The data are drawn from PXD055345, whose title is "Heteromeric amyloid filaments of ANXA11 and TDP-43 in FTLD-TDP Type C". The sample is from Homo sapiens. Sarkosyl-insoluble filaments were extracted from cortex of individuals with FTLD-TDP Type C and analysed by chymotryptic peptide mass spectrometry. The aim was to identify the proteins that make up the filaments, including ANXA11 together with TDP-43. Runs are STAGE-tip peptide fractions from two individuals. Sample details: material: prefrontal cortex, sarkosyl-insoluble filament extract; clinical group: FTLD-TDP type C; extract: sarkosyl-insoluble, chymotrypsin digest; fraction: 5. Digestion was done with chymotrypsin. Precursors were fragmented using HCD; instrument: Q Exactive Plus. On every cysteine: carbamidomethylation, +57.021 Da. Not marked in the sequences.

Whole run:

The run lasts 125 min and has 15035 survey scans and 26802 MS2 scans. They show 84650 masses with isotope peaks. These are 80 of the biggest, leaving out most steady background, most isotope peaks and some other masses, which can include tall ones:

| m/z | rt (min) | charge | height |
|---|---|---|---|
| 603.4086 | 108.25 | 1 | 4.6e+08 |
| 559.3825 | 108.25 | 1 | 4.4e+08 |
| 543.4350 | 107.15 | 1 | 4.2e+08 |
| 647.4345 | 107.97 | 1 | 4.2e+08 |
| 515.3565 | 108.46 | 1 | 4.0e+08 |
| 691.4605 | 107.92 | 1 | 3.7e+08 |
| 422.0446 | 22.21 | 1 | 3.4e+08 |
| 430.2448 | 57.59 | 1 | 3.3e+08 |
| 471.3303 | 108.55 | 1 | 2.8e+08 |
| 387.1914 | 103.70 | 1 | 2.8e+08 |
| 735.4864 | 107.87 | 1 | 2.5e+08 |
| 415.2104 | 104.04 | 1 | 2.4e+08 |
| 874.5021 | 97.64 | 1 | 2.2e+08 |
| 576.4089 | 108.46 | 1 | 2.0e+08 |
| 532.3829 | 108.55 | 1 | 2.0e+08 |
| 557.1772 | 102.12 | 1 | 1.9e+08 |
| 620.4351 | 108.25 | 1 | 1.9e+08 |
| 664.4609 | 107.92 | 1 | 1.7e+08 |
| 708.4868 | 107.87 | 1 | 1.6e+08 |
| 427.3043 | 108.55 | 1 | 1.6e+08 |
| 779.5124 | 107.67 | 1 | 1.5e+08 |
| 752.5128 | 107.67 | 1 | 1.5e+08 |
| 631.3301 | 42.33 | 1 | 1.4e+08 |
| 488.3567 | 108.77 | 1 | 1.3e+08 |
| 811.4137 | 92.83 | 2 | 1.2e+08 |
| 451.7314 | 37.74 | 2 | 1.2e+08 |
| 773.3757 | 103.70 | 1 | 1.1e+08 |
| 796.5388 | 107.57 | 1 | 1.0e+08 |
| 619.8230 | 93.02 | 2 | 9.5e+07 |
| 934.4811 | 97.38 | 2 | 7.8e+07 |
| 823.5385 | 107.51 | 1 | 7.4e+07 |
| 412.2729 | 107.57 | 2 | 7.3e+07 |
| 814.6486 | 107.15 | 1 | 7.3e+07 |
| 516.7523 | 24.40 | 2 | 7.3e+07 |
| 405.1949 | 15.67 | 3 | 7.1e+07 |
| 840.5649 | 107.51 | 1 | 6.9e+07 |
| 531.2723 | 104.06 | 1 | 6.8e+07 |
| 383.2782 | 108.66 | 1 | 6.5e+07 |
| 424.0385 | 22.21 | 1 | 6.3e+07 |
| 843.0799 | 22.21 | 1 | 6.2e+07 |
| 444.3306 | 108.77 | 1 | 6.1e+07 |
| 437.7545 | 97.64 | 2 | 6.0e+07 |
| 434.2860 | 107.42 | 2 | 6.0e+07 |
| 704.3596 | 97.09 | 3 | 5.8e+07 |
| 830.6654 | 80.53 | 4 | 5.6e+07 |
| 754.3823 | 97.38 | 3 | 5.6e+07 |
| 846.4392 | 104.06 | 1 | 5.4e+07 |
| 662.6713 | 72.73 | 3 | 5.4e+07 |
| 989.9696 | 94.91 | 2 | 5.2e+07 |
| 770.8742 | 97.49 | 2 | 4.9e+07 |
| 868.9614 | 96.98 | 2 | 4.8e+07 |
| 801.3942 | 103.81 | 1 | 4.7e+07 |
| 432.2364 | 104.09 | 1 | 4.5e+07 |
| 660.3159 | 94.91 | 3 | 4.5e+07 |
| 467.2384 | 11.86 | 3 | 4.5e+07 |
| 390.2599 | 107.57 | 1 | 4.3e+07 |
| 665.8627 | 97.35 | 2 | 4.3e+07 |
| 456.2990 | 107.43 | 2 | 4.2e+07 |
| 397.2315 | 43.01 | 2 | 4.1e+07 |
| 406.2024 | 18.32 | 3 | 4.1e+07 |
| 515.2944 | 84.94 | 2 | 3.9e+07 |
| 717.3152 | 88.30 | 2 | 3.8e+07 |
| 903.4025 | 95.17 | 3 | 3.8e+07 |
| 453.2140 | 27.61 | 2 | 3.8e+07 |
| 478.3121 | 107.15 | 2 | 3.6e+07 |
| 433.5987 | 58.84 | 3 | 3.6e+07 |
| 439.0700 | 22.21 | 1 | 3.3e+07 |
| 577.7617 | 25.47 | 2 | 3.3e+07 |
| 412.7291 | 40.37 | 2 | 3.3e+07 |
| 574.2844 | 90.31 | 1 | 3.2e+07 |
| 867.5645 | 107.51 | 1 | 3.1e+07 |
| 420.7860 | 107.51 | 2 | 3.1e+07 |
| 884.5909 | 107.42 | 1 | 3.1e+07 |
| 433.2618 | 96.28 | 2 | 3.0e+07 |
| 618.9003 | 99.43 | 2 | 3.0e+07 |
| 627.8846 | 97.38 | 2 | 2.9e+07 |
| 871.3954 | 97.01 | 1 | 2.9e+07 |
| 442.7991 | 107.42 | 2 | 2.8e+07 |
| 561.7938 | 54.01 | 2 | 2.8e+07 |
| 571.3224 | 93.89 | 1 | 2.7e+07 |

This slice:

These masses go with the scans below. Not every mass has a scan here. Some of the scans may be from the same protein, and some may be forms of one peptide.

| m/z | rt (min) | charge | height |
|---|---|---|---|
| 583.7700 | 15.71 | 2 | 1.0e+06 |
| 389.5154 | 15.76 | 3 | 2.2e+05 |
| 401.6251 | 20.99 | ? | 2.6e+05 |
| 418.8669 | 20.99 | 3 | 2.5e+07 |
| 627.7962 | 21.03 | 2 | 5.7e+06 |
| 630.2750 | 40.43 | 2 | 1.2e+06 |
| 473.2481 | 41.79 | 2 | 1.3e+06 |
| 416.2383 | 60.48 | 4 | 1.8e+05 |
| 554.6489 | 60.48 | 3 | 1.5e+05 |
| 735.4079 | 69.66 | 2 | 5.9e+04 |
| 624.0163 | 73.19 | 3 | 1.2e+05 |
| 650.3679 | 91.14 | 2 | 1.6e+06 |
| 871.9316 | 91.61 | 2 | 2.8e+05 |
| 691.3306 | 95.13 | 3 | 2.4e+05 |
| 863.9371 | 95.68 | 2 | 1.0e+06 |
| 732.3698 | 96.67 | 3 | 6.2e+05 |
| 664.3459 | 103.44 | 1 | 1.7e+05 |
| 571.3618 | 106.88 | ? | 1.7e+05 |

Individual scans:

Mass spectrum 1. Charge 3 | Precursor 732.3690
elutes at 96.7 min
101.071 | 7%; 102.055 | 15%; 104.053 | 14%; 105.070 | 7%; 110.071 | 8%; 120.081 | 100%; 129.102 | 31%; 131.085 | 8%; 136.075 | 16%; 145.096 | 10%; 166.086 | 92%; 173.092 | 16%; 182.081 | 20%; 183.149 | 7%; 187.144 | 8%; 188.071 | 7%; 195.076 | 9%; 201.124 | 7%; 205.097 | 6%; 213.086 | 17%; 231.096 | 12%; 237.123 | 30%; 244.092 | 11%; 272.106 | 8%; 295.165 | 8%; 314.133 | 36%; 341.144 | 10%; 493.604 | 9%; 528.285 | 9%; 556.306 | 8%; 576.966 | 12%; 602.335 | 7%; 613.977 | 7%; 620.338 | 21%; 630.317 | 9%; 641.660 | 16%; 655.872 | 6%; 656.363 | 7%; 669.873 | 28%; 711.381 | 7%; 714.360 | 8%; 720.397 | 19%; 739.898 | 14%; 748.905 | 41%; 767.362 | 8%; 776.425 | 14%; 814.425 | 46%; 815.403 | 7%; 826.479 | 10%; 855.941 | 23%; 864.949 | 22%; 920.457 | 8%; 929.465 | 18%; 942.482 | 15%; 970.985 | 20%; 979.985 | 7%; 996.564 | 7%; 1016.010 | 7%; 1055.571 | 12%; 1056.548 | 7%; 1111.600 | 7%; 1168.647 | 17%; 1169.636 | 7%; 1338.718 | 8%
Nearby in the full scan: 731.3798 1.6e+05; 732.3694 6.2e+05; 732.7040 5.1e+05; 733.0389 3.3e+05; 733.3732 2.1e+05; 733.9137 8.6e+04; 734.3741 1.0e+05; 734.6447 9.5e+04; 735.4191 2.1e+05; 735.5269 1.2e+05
Best hit: KDVDRIVGLDQVTGMTETAF - high, 99%
Source protein: Myosin-10 (MYH10, P35580)
Peaks accounted for: 120.081 is immonium F, 166.086 is y1, 814.425 is b15^2, 748.905 is b14^2, 237.123 is y2, 669.873 is b12^2, 855.941 is b16-18^2, 864.949 is b16^2, 620.338 is b11^2, 970.985 is b18-18^2, 720.397 is b13^2, 929.465 is b17^2, 213.086 is int. TE-18, 173.092 is int. TA, 102.055 is immonium E, 739.898 is b14-18^2, 104.053 is immonium M, 231.096 is int. TE, 244.092 is int. DQ, 145.096 is int. TA-28, 826.479 is b7, 1338.718 is b12, 920.457 is b17-18^2, 556.306 is b10^2, 101.071 is immonium Q, 1111.600 is b10, 711.381 is b13-18^2, 979.985 is b18^2, 201.124 is int. VT

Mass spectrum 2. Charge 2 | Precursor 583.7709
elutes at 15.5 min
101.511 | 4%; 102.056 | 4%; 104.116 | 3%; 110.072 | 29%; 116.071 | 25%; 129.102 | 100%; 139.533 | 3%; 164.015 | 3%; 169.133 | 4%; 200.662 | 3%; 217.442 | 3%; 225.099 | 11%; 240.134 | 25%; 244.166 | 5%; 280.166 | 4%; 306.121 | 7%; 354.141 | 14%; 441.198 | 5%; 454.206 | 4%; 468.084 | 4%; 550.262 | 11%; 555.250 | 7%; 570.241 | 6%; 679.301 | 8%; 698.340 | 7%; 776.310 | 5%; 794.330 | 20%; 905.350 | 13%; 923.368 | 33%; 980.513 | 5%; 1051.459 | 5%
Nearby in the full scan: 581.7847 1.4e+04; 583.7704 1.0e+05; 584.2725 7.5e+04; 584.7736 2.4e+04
Best hit: HSEPVEDEKP - high, 99%
Source protein: Probable ATP-dependent RNA helicase DDX6 (DDX6, P26196)
Peaks accounted for: 923.368 is b8, 110.072 is immonium H, 116.071 is y1, 794.330 is b7, 354.141 is b3, 225.099 is b2, 550.262 is b5, 679.301 is b6, 698.340 is y6-18, 570.241 is int. PVEDE, 244.166 is y2, 1051.459 is b9, 441.198 is int. PVED, 102.056 is immonium E

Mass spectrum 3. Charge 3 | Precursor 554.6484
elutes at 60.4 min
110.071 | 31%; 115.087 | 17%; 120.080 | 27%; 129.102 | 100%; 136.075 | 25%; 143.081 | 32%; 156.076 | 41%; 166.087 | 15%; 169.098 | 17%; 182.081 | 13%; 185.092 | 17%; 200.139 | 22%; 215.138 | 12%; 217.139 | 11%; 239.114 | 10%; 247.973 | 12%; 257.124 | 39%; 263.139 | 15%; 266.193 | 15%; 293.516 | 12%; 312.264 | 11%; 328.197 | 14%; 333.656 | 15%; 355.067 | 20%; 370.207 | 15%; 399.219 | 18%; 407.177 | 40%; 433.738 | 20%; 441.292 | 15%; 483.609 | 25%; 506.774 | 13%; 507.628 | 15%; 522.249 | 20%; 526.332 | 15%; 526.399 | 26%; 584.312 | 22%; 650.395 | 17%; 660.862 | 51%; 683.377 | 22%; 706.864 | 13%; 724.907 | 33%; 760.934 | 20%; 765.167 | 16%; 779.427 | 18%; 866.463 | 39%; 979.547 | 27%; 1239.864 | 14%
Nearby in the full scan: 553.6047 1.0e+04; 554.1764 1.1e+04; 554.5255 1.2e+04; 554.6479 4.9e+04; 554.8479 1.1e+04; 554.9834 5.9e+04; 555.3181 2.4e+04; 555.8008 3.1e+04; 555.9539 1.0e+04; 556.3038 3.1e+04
Best hit: AAAKGQGVLSEKLRSF - high, 99%
Source protein: Isoform 2 of Receptor expression-enhancing protein 2 (REEP2, Q9BRK0-2)
Peaks accounted for: 660.862 is y12^2, 866.463 is y7, 724.907 is y13^2, 143.081 is b2, 979.547 is y8, 120.080 is immonium F, 483.609 is y13^3, 584.312 is b7, 683.377 is b8, 433.738 is y7^2, 779.427 is y6, 115.087 is a2, 650.395 is y5, 166.087 is y1, 328.197 is int. AAKG, 506.774 is b11^2

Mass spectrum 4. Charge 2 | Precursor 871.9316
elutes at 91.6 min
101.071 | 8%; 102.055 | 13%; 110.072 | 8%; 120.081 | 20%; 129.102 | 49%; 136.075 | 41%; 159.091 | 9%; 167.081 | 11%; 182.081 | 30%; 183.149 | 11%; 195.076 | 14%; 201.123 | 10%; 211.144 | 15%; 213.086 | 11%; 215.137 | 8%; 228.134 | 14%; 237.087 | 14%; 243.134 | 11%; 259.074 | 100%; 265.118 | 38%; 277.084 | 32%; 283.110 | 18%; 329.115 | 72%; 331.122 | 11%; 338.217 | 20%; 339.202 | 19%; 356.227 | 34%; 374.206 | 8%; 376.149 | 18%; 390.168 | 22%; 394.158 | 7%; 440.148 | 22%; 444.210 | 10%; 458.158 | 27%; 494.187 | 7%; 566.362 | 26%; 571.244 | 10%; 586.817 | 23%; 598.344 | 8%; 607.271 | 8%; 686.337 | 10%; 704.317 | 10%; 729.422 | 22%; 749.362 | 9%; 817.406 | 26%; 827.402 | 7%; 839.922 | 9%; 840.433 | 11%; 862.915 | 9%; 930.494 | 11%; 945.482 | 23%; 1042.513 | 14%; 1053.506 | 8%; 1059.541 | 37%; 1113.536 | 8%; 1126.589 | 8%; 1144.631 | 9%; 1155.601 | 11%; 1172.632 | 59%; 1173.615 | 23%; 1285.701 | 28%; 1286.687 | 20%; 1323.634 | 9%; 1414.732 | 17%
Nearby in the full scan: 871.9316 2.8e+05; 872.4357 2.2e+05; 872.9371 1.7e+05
Best hit: KNLPIYSENIIEM(+15.99)Y - high, 99%
Source protein: Myosin-10 (MYH10, P35580)
Peaks accounted for: 259.074 is int. EM(+15.99)-18, 329.115 is y2, 1172.632 is b10, 136.075 is immonium Y, 265.118 is y2-64, 1059.541 is b9, 356.227 is b3, 277.084 is int. EM(+15.99), 182.081 is y1, 1285.701 is b11, 458.158 is y3, 566.362 is b5, 586.817 is b10^2, 440.148 is y3-18, 390.168 is int. IEM(+15.99), 729.422 is b6, 338.217 is b3-18, 339.202 is b3-17, 1414.732 is b12, 211.144 is int. LP, 228.134 is int. NL, 1042.513 is b9-17, 102.055 is immonium E, 243.134 is int. IE, 331.122 is int. SEN, 1155.601 is b10-17, 183.149 is int. LP-28, 444.210 is int. SENI, 704.317 is int. PIYSEN, 571.244 is y4, 862.915 is precursor-18^2, 1144.631 is a10, 1323.634 is y11-64, 374.206 is int. PIY, 215.137 is int. IE-28, 494.187 is int. YSEN, 394.158 is y3-64

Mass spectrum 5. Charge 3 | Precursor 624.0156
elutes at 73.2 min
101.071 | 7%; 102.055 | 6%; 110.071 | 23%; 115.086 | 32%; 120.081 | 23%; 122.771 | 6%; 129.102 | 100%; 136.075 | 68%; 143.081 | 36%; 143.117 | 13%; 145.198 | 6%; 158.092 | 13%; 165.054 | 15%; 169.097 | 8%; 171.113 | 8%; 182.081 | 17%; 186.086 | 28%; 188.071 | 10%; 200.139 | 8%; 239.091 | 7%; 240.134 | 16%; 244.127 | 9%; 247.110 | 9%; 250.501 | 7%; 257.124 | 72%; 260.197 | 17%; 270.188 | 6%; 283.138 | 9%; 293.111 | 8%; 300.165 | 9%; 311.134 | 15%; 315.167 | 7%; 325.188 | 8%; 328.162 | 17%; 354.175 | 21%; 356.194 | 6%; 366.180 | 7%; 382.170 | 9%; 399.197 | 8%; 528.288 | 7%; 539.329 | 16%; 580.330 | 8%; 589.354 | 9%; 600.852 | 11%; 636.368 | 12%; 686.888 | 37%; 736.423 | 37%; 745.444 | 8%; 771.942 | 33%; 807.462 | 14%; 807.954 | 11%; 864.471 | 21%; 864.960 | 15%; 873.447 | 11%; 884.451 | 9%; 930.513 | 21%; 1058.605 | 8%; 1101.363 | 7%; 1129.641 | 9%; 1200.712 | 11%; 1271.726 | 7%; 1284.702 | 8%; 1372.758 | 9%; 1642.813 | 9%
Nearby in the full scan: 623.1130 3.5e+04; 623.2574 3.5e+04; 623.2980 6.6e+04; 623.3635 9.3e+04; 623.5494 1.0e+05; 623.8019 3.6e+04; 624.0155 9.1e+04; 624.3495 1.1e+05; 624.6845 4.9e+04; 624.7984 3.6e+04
Best hit: AANAAVTAAAKGQGVLSEKL - high, 99%
Source protein: Isoform 2 of Receptor expression-enhancing protein 2 (REEP2, Q9BRK0-2)
Peaks accounted for: 257.124 is b3, 736.423 is y15^2, 686.888 is y14^2, 143.081 is b2, 771.942 is y16^2, 115.086 is a2, 186.086 is int. AN, 864.471 is y18^2, 930.513 is y9, 328.162 is b4, 260.197 is y2, 311.134 is b4-17, 807.462 is y17^2, 158.092 is int. AN-28, 143.117 is int. AV-28, 636.368 is y13^2, 600.852 is y12^2, 1372.758 is y14, 1129.641 is y11, 589.354 is y5, 382.170 is b5-17, 300.165 is a4, 244.127 is int. TAA, 1058.605 is y10, 200.139 is int. AK, 745.444 is y7, 399.197 is b5, 171.113 is int. AV, 315.167 is int. TAAA, 1271.726 is y13, 101.071 is immonium Q, 356.194 is int. NAAV, 102.055 is immonium E

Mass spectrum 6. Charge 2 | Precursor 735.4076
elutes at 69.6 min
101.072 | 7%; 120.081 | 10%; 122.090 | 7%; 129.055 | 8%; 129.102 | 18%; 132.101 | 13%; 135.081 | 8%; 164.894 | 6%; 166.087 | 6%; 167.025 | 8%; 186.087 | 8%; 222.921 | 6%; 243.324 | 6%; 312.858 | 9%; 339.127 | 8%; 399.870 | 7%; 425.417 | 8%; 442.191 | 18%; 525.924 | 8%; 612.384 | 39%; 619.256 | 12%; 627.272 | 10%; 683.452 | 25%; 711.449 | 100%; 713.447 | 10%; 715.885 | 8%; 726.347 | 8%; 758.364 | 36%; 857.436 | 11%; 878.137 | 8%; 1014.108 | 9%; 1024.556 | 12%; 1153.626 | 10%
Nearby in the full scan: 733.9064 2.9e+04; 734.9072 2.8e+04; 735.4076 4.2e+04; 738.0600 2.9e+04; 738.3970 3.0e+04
Best hit: no peptide assigned

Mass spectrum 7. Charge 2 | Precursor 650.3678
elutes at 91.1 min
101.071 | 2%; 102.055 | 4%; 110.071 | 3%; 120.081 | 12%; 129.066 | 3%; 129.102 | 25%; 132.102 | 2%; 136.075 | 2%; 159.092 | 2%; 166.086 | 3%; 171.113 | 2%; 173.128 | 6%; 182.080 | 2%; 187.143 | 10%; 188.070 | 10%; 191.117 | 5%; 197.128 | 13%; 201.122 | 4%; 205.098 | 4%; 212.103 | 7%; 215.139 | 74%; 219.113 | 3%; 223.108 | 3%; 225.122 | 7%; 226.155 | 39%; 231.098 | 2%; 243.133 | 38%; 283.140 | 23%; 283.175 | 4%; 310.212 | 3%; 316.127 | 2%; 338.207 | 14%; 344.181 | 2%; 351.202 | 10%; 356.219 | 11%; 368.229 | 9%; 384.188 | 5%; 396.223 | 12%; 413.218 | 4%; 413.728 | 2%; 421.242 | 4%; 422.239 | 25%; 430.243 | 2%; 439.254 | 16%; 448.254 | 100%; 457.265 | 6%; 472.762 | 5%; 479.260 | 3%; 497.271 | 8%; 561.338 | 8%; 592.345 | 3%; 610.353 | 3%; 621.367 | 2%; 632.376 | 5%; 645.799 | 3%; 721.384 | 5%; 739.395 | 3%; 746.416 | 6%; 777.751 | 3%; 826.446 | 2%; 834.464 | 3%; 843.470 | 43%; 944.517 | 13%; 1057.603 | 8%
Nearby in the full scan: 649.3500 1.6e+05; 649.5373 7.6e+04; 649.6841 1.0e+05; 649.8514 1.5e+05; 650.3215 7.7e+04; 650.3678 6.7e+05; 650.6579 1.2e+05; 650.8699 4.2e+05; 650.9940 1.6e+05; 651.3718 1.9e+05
Best hit: EILTPNAIPKGF - high, 99%
Source protein: Myosin-10 (MYH10, P35580) (or a close relative)
Peaks accounted for: 448.254 is y4, 215.139 is a2, 843.470 is y8, 226.155 is int. PK, 243.133 is b2, 422.239 is y8^2, 283.140 is int. PNA, 439.254 is b4-18, 338.207 is b3-18, 944.517 is y9, 396.223 is int. PNAI, 120.081 is immonium F, 356.219 is b3, 351.202 is y3, 561.338 is y5, 1057.603 is y10, 225.122 is b2-18, 212.103 is int. PN, 457.265 is b4, 746.416 is y7, 384.188 is int. TPNA, 472.762 is y9^2, 632.376 is y6, 721.384 is b7-18, 283.175 is int. PKG, 102.055 is a1, 205.098 is y2-18, 166.086 is y1, 739.395 is b7, 223.108 is y2, 834.464 is b8-18, 413.728 is y8-17^2, 826.446 is y8-17, 430.243 is y4-18, 621.367 is int. PNAIPK

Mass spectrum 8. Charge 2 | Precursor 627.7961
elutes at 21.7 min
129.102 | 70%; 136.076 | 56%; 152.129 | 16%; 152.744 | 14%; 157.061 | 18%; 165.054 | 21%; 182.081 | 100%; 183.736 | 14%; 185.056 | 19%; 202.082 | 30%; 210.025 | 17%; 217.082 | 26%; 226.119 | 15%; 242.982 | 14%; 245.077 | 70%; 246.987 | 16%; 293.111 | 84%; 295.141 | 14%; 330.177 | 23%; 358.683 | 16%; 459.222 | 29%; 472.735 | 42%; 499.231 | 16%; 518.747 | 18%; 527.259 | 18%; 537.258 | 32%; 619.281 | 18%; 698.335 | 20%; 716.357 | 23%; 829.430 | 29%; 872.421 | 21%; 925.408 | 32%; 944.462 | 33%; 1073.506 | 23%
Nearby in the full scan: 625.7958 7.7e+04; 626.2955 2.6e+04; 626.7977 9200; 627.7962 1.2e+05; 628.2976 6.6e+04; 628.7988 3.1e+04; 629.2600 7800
Best hit: SNKEKEIDEY - high, 99%
Source protein: Isoform 2 of Receptor expression-enhancing protein 2 (REEP2, Q9BRK0-2) (or a close relative)
Peaks accounted for: 182.081 is y1, 293.111 is y2-18, 245.077 is int. DE, 136.076 is immonium Y, 472.735 is b8^2, 944.462 is b8, 925.408 is y7, 537.258 is b9^2, 202.082 is b2, 459.222 is b4, 829.430 is b7, 217.082 is int. DE-28, 716.357 is b6, 330.177 is b3, 1073.506 is b9, 698.335 is b6-18, 185.056 is b2-17, 619.281 is precursor-17^2, 518.747 is y8-17^2, 527.259 is y8^2, 358.683 is b6^2

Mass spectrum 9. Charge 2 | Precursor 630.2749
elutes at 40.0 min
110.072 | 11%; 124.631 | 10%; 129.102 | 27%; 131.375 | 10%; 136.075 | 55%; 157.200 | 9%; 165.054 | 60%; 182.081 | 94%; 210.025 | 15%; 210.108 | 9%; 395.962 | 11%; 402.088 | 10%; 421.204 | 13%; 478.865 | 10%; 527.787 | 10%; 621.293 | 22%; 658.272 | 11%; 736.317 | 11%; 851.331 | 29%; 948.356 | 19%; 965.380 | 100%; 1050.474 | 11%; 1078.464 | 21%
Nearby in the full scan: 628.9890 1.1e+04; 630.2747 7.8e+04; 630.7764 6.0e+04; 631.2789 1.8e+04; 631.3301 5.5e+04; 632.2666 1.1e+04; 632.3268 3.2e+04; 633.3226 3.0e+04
Best hit: KEYAEDDNIY - high, 99%
Source protein: Ubiquitin thioesterase OTUB1 (OTUB1, Q96FW1)
Peaks accounted for: 965.380 is b8, 182.081 is y1, 136.075 is immonium Y, 851.331 is b7, 621.293 is b5, 1078.464 is b9, 948.356 is b8-17, 421.204 is b3, 736.317 is b6, 1050.474 is a9

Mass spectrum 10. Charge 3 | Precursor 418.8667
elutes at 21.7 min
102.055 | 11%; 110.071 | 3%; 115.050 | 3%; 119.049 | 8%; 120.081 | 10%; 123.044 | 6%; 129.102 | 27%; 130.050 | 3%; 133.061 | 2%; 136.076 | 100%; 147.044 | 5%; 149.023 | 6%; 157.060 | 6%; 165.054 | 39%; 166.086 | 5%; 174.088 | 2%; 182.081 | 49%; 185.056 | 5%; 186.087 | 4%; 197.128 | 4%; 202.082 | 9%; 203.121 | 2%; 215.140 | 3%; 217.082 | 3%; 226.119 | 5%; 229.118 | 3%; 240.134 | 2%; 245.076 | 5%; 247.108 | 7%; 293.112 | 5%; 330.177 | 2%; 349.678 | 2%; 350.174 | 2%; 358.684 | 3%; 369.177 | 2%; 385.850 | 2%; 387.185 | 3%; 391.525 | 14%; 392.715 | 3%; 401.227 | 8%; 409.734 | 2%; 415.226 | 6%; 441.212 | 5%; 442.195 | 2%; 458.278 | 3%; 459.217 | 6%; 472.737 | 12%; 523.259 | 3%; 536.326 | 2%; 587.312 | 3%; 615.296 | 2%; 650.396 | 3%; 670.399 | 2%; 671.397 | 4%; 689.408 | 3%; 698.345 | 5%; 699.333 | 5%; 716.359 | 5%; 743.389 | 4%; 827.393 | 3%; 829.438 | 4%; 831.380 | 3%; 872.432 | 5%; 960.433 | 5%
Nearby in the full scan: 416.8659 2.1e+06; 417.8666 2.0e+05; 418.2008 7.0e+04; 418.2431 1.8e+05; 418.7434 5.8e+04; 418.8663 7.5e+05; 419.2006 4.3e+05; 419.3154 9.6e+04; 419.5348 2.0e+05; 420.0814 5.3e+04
Same neutral mass as scan 8, at another charge and at about the same time. The peaks in common include scan 8's b2, b3, b4, b6, b6^2, b7, b8^2 and y1.
Best hit: SNKEKEIDEY - high, 99%
Source protein: Isoform 2 of Receptor expression-enhancing protein 2 (REEP2, Q9BRK0-2) (or a close relative)
Peaks accounted for: 136.076 is immonium Y, 182.081 is y1, 472.737 is b8^2, 102.055 is immonium E, 202.082 is b2, 415.226 is b7^2, 459.217 is b4, 185.056 is b2-17, 293.112 is y2-18, 699.333 is b6-17, 716.359 is b6, 245.076 is int. DE, 698.345 is b6-18, 441.212 is b4-18, 829.438 is b7, 217.082 is int. DE-28, 358.684 is b6^2, 387.185 is int. EKE, 587.312 is b5, 229.118 is int. ID, 330.177 is b3, 350.174 is b6-17^2, 442.195 is b4-17, 369.177 is int. EKE-18, 174.088 is a2, 349.678 is b6-18^2

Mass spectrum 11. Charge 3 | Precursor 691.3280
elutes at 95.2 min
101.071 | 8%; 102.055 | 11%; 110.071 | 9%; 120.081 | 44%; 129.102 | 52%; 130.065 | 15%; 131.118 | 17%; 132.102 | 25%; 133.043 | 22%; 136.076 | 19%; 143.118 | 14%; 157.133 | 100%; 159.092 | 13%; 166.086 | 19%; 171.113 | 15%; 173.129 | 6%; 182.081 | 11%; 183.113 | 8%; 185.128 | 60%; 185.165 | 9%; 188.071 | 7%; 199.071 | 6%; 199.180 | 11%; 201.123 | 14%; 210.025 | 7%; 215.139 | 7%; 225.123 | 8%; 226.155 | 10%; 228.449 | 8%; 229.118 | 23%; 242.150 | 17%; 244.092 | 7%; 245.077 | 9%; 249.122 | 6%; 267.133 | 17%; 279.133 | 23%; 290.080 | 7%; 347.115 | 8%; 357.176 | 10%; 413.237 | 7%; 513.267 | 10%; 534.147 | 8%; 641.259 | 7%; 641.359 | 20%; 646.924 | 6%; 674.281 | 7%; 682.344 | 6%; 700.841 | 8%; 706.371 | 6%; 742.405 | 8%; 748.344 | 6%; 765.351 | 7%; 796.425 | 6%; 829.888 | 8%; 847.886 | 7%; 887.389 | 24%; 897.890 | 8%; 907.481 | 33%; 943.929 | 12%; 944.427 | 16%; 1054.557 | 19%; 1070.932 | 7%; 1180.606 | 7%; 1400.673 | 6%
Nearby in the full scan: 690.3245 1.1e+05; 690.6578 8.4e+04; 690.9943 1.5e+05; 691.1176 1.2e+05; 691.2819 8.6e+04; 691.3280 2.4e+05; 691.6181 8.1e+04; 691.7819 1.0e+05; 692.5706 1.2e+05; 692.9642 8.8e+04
Best hit: ALLDEECWFPKATDKTF isolated at M+1 - high, 99%
Source protein: Myosin-10 (MYH10, P35580)
Peaks accounted for: 157.133 is a2, 185.128 is b2, 120.081 is immonium F, 907.481 is y8, 887.389 is y14^2, 229.118 is int. LD, 133.043 is immonium C(cam), 641.359 is int. PKATDK, 1054.557 is y9, 166.086 is y1, 267.133 is y2, 944.427 is y15^2+i, 201.123 is int. LD-28, 159.092 is immonium W, 943.929 is y15^2, 102.055 is immonium E, 226.155 is int. PK, 513.267 is int. PKATD, 245.077 is int. DE, 347.115 is int. CW, 534.147 is int. DEEC, 700.841 is y11^2, 829.888 is y13^2, 290.080 is int. EC, 765.351 is y12^2, 413.237 is b4, 1400.673 is y11, 682.344 is y6, 249.122 is y2-18

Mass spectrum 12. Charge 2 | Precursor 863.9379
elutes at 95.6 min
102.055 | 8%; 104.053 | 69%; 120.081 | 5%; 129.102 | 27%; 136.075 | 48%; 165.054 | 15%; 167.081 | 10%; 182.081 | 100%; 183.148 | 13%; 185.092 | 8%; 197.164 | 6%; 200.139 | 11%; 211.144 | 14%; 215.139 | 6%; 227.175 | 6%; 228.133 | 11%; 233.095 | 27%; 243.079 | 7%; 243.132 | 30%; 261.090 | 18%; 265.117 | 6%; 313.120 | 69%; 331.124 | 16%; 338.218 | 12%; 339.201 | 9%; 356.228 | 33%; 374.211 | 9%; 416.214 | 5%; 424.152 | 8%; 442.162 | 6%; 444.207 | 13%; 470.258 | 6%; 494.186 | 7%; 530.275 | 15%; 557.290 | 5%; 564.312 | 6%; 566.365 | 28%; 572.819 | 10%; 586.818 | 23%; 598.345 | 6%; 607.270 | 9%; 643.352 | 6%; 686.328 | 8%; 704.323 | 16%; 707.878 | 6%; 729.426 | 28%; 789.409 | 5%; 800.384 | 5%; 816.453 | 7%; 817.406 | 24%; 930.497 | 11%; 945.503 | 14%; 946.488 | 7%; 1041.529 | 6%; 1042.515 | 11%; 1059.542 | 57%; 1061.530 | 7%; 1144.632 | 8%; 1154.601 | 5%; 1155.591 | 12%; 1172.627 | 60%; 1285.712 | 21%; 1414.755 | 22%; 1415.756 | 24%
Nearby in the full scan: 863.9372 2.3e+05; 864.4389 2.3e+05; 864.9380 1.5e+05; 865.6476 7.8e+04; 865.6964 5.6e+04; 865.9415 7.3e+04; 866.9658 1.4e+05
Compared with scan 4, the neutral mass is about 15.99 Da lighter. The peaks in common include that scan's b5, b6, b9, b10, b10^2, b11, b12 and y1. Shifted by that mass: scan 4's y2 to 313.120, y3 to 442.162.
Best hit: KNLPIYSENIIEMY - high, 99%
Source protein: Myosin-10 (MYH10, P35580)
Peaks accounted for: 182.081 is y1, 104.053 is immonium M, 313.120 is y2, 1172.627 is b10, 1059.542 is b9, 136.075 is immonium Y, 356.228 is b3, 243.132 is int. IE, 566.365 is b5, 729.426 is b6, 233.095 is int. EM-28, 1415.756 is b12+i, 586.818 is b10^2, 1414.755 is b12, 1285.712 is b11, 261.090 is int. EM, 331.124 is int. SEN, 704.323 is int. PIYSEN, 530.275 is b9^2, 211.144 is int. LP, 945.503 is b8, 444.207 is int. SENI, 183.148 is int. LP-28, 1155.591 is b10-17, 338.218 is b3-18, 200.139 is int. NL-28, 1042.515 is b9-17, 228.133 is int. NL, 339.201 is b3-17, 1144.632 is a10, 424.152 is y3-18, 102.055 is immonium E, 816.453 is b7, 494.186 is int. YSEN, 243.079 is int. EM-18, 227.175 is int. II, 470.258 is int. ENII, 643.352 is b11^2, 215.139 is int. IE-28, 707.878 is b12^2, 1041.529 is b9-18, 442.162 is y3

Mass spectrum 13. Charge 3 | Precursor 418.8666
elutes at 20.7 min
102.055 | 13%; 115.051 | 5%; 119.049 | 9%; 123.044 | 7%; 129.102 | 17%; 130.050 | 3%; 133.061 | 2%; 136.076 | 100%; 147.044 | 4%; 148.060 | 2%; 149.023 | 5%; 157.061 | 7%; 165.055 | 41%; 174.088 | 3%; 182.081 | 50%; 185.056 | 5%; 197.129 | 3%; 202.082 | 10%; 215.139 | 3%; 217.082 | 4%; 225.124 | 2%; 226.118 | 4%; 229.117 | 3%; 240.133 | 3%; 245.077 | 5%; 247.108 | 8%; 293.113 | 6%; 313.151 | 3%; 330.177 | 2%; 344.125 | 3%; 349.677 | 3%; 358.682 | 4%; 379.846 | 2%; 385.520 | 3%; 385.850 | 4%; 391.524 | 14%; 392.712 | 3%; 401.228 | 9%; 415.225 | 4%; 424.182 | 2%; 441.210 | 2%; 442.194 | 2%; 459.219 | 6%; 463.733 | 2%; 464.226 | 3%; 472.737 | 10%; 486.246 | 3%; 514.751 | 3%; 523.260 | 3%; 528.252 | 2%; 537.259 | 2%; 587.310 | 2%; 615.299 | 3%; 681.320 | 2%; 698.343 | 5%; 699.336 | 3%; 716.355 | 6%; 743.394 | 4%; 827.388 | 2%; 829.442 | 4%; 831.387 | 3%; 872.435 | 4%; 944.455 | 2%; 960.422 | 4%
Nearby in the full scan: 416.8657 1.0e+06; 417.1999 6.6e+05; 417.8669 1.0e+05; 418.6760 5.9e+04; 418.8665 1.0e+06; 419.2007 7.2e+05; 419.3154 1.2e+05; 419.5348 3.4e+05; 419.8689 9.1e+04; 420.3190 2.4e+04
The same precursor as scan 10. Shared peaks include that scan's b4, b5, b6, b6^2, b7, b7^2, b8^2 and y1.
Best hit: SNKEKEIDEY - high, 99%
Source protein: Isoform 2 of Receptor expression-enhancing protein 2 (REEP2, Q9BRK0-2) (or a close relative)
Peaks accounted for: 136.076 is immonium Y, 182.081 is y1, 102.055 is immonium E, 202.082 is b2, 472.737 is b8^2, 459.219 is b4, 716.355 is b6, 293.113 is y2-18, 698.343 is b6-18, 185.056 is b2-17, 245.077 is int. DE, 829.442 is b7, 415.225 is b7^2, 217.082 is int. DE-28, 358.682 is b6^2, 313.151 is b3-17, 699.336 is b6-17, 229.117 is int. ID, 349.677 is b6-18^2, 464.226 is b8-17^2, 174.088 is a2, 441.210 is b4-18, 463.733 is b8-18^2, 442.194 is b4-17, 330.177 is b3, 528.252 is b9-18^2, 537.259 is b9^2, 587.310 is b5

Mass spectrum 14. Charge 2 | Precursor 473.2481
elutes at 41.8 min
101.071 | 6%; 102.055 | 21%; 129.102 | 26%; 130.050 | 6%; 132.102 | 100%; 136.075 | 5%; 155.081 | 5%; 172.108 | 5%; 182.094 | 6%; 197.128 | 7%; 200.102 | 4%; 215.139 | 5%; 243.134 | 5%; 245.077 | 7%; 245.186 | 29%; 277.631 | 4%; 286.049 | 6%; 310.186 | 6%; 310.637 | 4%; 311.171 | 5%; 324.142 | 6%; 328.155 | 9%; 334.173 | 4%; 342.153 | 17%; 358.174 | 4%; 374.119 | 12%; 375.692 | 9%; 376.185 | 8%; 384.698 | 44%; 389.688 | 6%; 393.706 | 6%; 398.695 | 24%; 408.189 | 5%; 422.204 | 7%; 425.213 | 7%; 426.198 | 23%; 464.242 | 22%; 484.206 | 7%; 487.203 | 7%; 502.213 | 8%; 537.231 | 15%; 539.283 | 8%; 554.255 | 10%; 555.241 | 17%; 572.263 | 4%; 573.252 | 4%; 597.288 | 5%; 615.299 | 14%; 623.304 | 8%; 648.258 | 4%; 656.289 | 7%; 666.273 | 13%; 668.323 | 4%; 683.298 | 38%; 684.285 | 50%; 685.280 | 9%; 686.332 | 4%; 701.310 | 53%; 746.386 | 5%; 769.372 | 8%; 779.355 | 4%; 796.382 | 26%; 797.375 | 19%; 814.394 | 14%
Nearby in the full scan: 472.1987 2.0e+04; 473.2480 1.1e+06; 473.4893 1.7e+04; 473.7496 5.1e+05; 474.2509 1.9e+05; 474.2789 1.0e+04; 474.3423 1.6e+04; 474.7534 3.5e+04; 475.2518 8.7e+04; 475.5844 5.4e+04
Best hit: QAKDEELL - medium, 80%
Source protein: Myosin-10 (MYH10, P35580), if the peptide is right
Peaks accounted for: 132.102 is y1, 701.310 is b6, 684.285 is b6-17, 683.298 is b6-18, 245.186 is y2, 796.382 is b7-18, 398.695 is b7-18^2, 426.198 is b4-17, 464.242 is precursor-18^2, 102.055 is immonium E, 797.375 is b7-17, 342.153 is b6-18^2, 555.241 is b5-17, 814.394 is b7, 374.119 is int. DEE, 554.255 is b5-18, 502.213 is int. KDEE, 425.213 is b4-18, 487.203 is int. DEEL, 245.077 is int. DE, 182.094 is b2-18, 101.071 is a1, 310.186 is b3-18, 746.386 is y6, 311.171 is b3-17, 172.108 is a2, 215.139 is int. EL-28, 243.134 is int. EL, 572.263 is b5, 277.631 is b5-18^2, 200.102 is b2

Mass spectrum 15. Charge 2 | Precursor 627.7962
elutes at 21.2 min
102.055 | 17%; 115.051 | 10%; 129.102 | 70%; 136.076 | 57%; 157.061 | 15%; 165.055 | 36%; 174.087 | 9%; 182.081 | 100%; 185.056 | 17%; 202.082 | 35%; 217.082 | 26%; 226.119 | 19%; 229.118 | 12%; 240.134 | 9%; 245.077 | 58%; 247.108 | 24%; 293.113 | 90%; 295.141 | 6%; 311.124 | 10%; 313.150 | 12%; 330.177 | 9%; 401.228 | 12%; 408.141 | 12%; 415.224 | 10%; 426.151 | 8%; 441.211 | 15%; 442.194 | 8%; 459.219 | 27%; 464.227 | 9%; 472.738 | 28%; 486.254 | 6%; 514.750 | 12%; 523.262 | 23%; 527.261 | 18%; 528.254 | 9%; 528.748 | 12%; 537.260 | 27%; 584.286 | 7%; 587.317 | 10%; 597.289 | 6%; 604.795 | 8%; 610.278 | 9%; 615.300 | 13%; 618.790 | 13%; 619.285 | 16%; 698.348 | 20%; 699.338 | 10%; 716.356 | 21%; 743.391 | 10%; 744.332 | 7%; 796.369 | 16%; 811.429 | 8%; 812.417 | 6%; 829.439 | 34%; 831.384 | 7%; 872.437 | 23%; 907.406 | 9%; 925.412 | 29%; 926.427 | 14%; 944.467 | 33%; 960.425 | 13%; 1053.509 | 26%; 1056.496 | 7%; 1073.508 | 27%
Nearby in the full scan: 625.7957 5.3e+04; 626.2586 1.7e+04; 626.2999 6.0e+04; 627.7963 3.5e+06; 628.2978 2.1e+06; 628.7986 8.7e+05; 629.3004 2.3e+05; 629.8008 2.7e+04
Same neutral mass as scan 13, in a different charge state and at about the same time. The peaks in common include that scan's b4, b5, b6, b7, b7^2, b8^2, b9^2 and y1.
Best hit: SNKEKEIDEY - high, 99%
Source protein: Isoform 2 of Receptor expression-enhancing protein 2 (REEP2, Q9BRK0-2) (or a close relative)
Peaks accounted for: 182.081 is y1, 293.113 is y2-18, 245.077 is int. DE, 136.076 is immonium Y, 202.082 is b2, 829.439 is b7, 944.467 is b8, 925.412 is y7, 472.738 is b8^2, 459.219 is b4, 1073.508 is b9, 537.260 is b9^2, 1053.509 is y8, 217.082 is int. DE-28, 716.356 is b6, 698.348 is b6-18, 527.261 is y8^2, 185.056 is b2-17, 102.055 is immonium E, 796.369 is y6, 619.285 is precursor-17^2, 441.211 is b4-18, 618.790 is precursor-18^2, 313.150 is b3-17, 408.141 is y3-18, 528.748 is b9-17^2, 229.118 is int. ID, 699.338 is b6-17, 415.224 is b7^2, 311.124 is y2, 587.317 is b5, 907.406 is y7-18, 528.254 is b9-18^2, 174.087 is a2, 464.227 is b8-17^2, 330.177 is b3, 442.194 is b4-17, 426.151 is y3, 811.429 is b7-18, 584.286 is y9^2, 486.254 is int. KEID, 812.417 is b7-17

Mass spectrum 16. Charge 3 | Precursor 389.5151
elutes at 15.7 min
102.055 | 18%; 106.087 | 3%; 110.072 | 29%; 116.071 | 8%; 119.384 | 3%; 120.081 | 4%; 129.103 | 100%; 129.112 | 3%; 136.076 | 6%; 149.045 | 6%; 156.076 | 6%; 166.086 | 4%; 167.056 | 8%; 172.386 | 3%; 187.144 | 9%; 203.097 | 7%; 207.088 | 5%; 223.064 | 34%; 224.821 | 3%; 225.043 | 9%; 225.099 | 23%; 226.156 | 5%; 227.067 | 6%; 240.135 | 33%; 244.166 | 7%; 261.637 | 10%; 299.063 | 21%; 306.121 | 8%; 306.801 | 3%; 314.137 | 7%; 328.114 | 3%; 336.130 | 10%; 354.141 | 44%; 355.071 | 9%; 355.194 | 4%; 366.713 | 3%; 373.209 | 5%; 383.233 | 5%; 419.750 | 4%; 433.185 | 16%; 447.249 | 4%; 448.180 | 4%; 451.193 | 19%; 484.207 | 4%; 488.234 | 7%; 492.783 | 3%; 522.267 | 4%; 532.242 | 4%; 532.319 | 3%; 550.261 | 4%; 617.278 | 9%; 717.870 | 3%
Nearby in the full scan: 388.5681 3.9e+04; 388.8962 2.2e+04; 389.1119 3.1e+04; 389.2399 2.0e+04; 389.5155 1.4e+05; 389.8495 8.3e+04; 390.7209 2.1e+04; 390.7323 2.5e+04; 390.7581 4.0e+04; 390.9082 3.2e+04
The same neutral mass as scan 2, at another charge and at about the same time. The peaks in common include that scan's b2, b3, b5, y1 and y2.
Best hit: HSEPVEDEKP - high, 99%
Source protein: Probable ATP-dependent RNA helicase DDX6 (DDX6, P26196)
Peaks accounted for: 354.141 is b3, 110.072 is immonium H, 225.099 is b2, 451.193 is b4, 102.055 is immonium E, 433.185 is b4-18, 336.130 is b3-18, 617.278 is y5, 116.071 is y1, 244.166 is y2, 314.137 is int. SEP, 488.234 is y4, 373.209 is y3, 207.088 is b2-18, 226.156 is y2-18, 550.261 is b5, 522.267 is a5

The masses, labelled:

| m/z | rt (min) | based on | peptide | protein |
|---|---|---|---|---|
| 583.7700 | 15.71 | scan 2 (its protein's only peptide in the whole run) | HSEPVEDEKP | DDX6 (rests on one peptide) |
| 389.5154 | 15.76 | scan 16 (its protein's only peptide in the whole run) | HSEPVEDEKP | DDX6 (rests on one peptide) |
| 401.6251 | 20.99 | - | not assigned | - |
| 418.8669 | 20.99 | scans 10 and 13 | SNKEKEIDEY | REEP2 (or a close relative) |
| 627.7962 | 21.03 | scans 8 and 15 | SNKEKEIDEY | REEP2 (or a close relative) |
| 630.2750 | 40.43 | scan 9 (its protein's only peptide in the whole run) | KEYAEDDNIY | OTUB1 (rests on one peptide) |
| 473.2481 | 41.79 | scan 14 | QAKDEELL (uncertain) | MYH10, if the peptide is right |
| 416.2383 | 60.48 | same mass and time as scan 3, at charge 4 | AAAKGQGVLSEKLRSF | REEP2 |
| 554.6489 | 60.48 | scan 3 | AAAKGQGVLSEKLRSF | REEP2 |
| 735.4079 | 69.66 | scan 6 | not assigned | - |
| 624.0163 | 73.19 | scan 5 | AANAAVTAAAKGQGVLSEKL | REEP2 |
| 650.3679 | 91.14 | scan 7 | EILTPNAIPKGF | MYH10 (or a close relative) |
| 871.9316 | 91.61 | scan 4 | KNLPIYSENIIEM(+15.99)Y | MYH10 |
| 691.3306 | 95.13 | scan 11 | ALLDEECWFPKATDKTF isolated at M+1 | MYH10 |
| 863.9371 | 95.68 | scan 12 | KNLPIYSENIIEMY | MYH10 |
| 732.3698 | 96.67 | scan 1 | KDVDRIVGLDQVTGMTETAF | MYH10 |
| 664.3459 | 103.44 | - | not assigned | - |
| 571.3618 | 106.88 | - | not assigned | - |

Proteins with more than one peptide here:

- Scans 1, 4, 7, 11 and 12: 4 peptides of Myosin-10 (MYH10, P35580). These scans cover residues 129-142, 533-549, 620-639 and 729-740 of its 1976 residues. 1 of the peptides could also come from a close relative. Scan 14 may belong here too.
- Scans 3, 5, 8, 10, 13 and 15: 3 peptides of Isoform 2 of Receptor expression-enhancing protein 2 (REEP2, Q9BRK0-2). These scans cover residues 97-106 and 129-151 of its 254 residues. 1 of the peptides could also come from a close relative.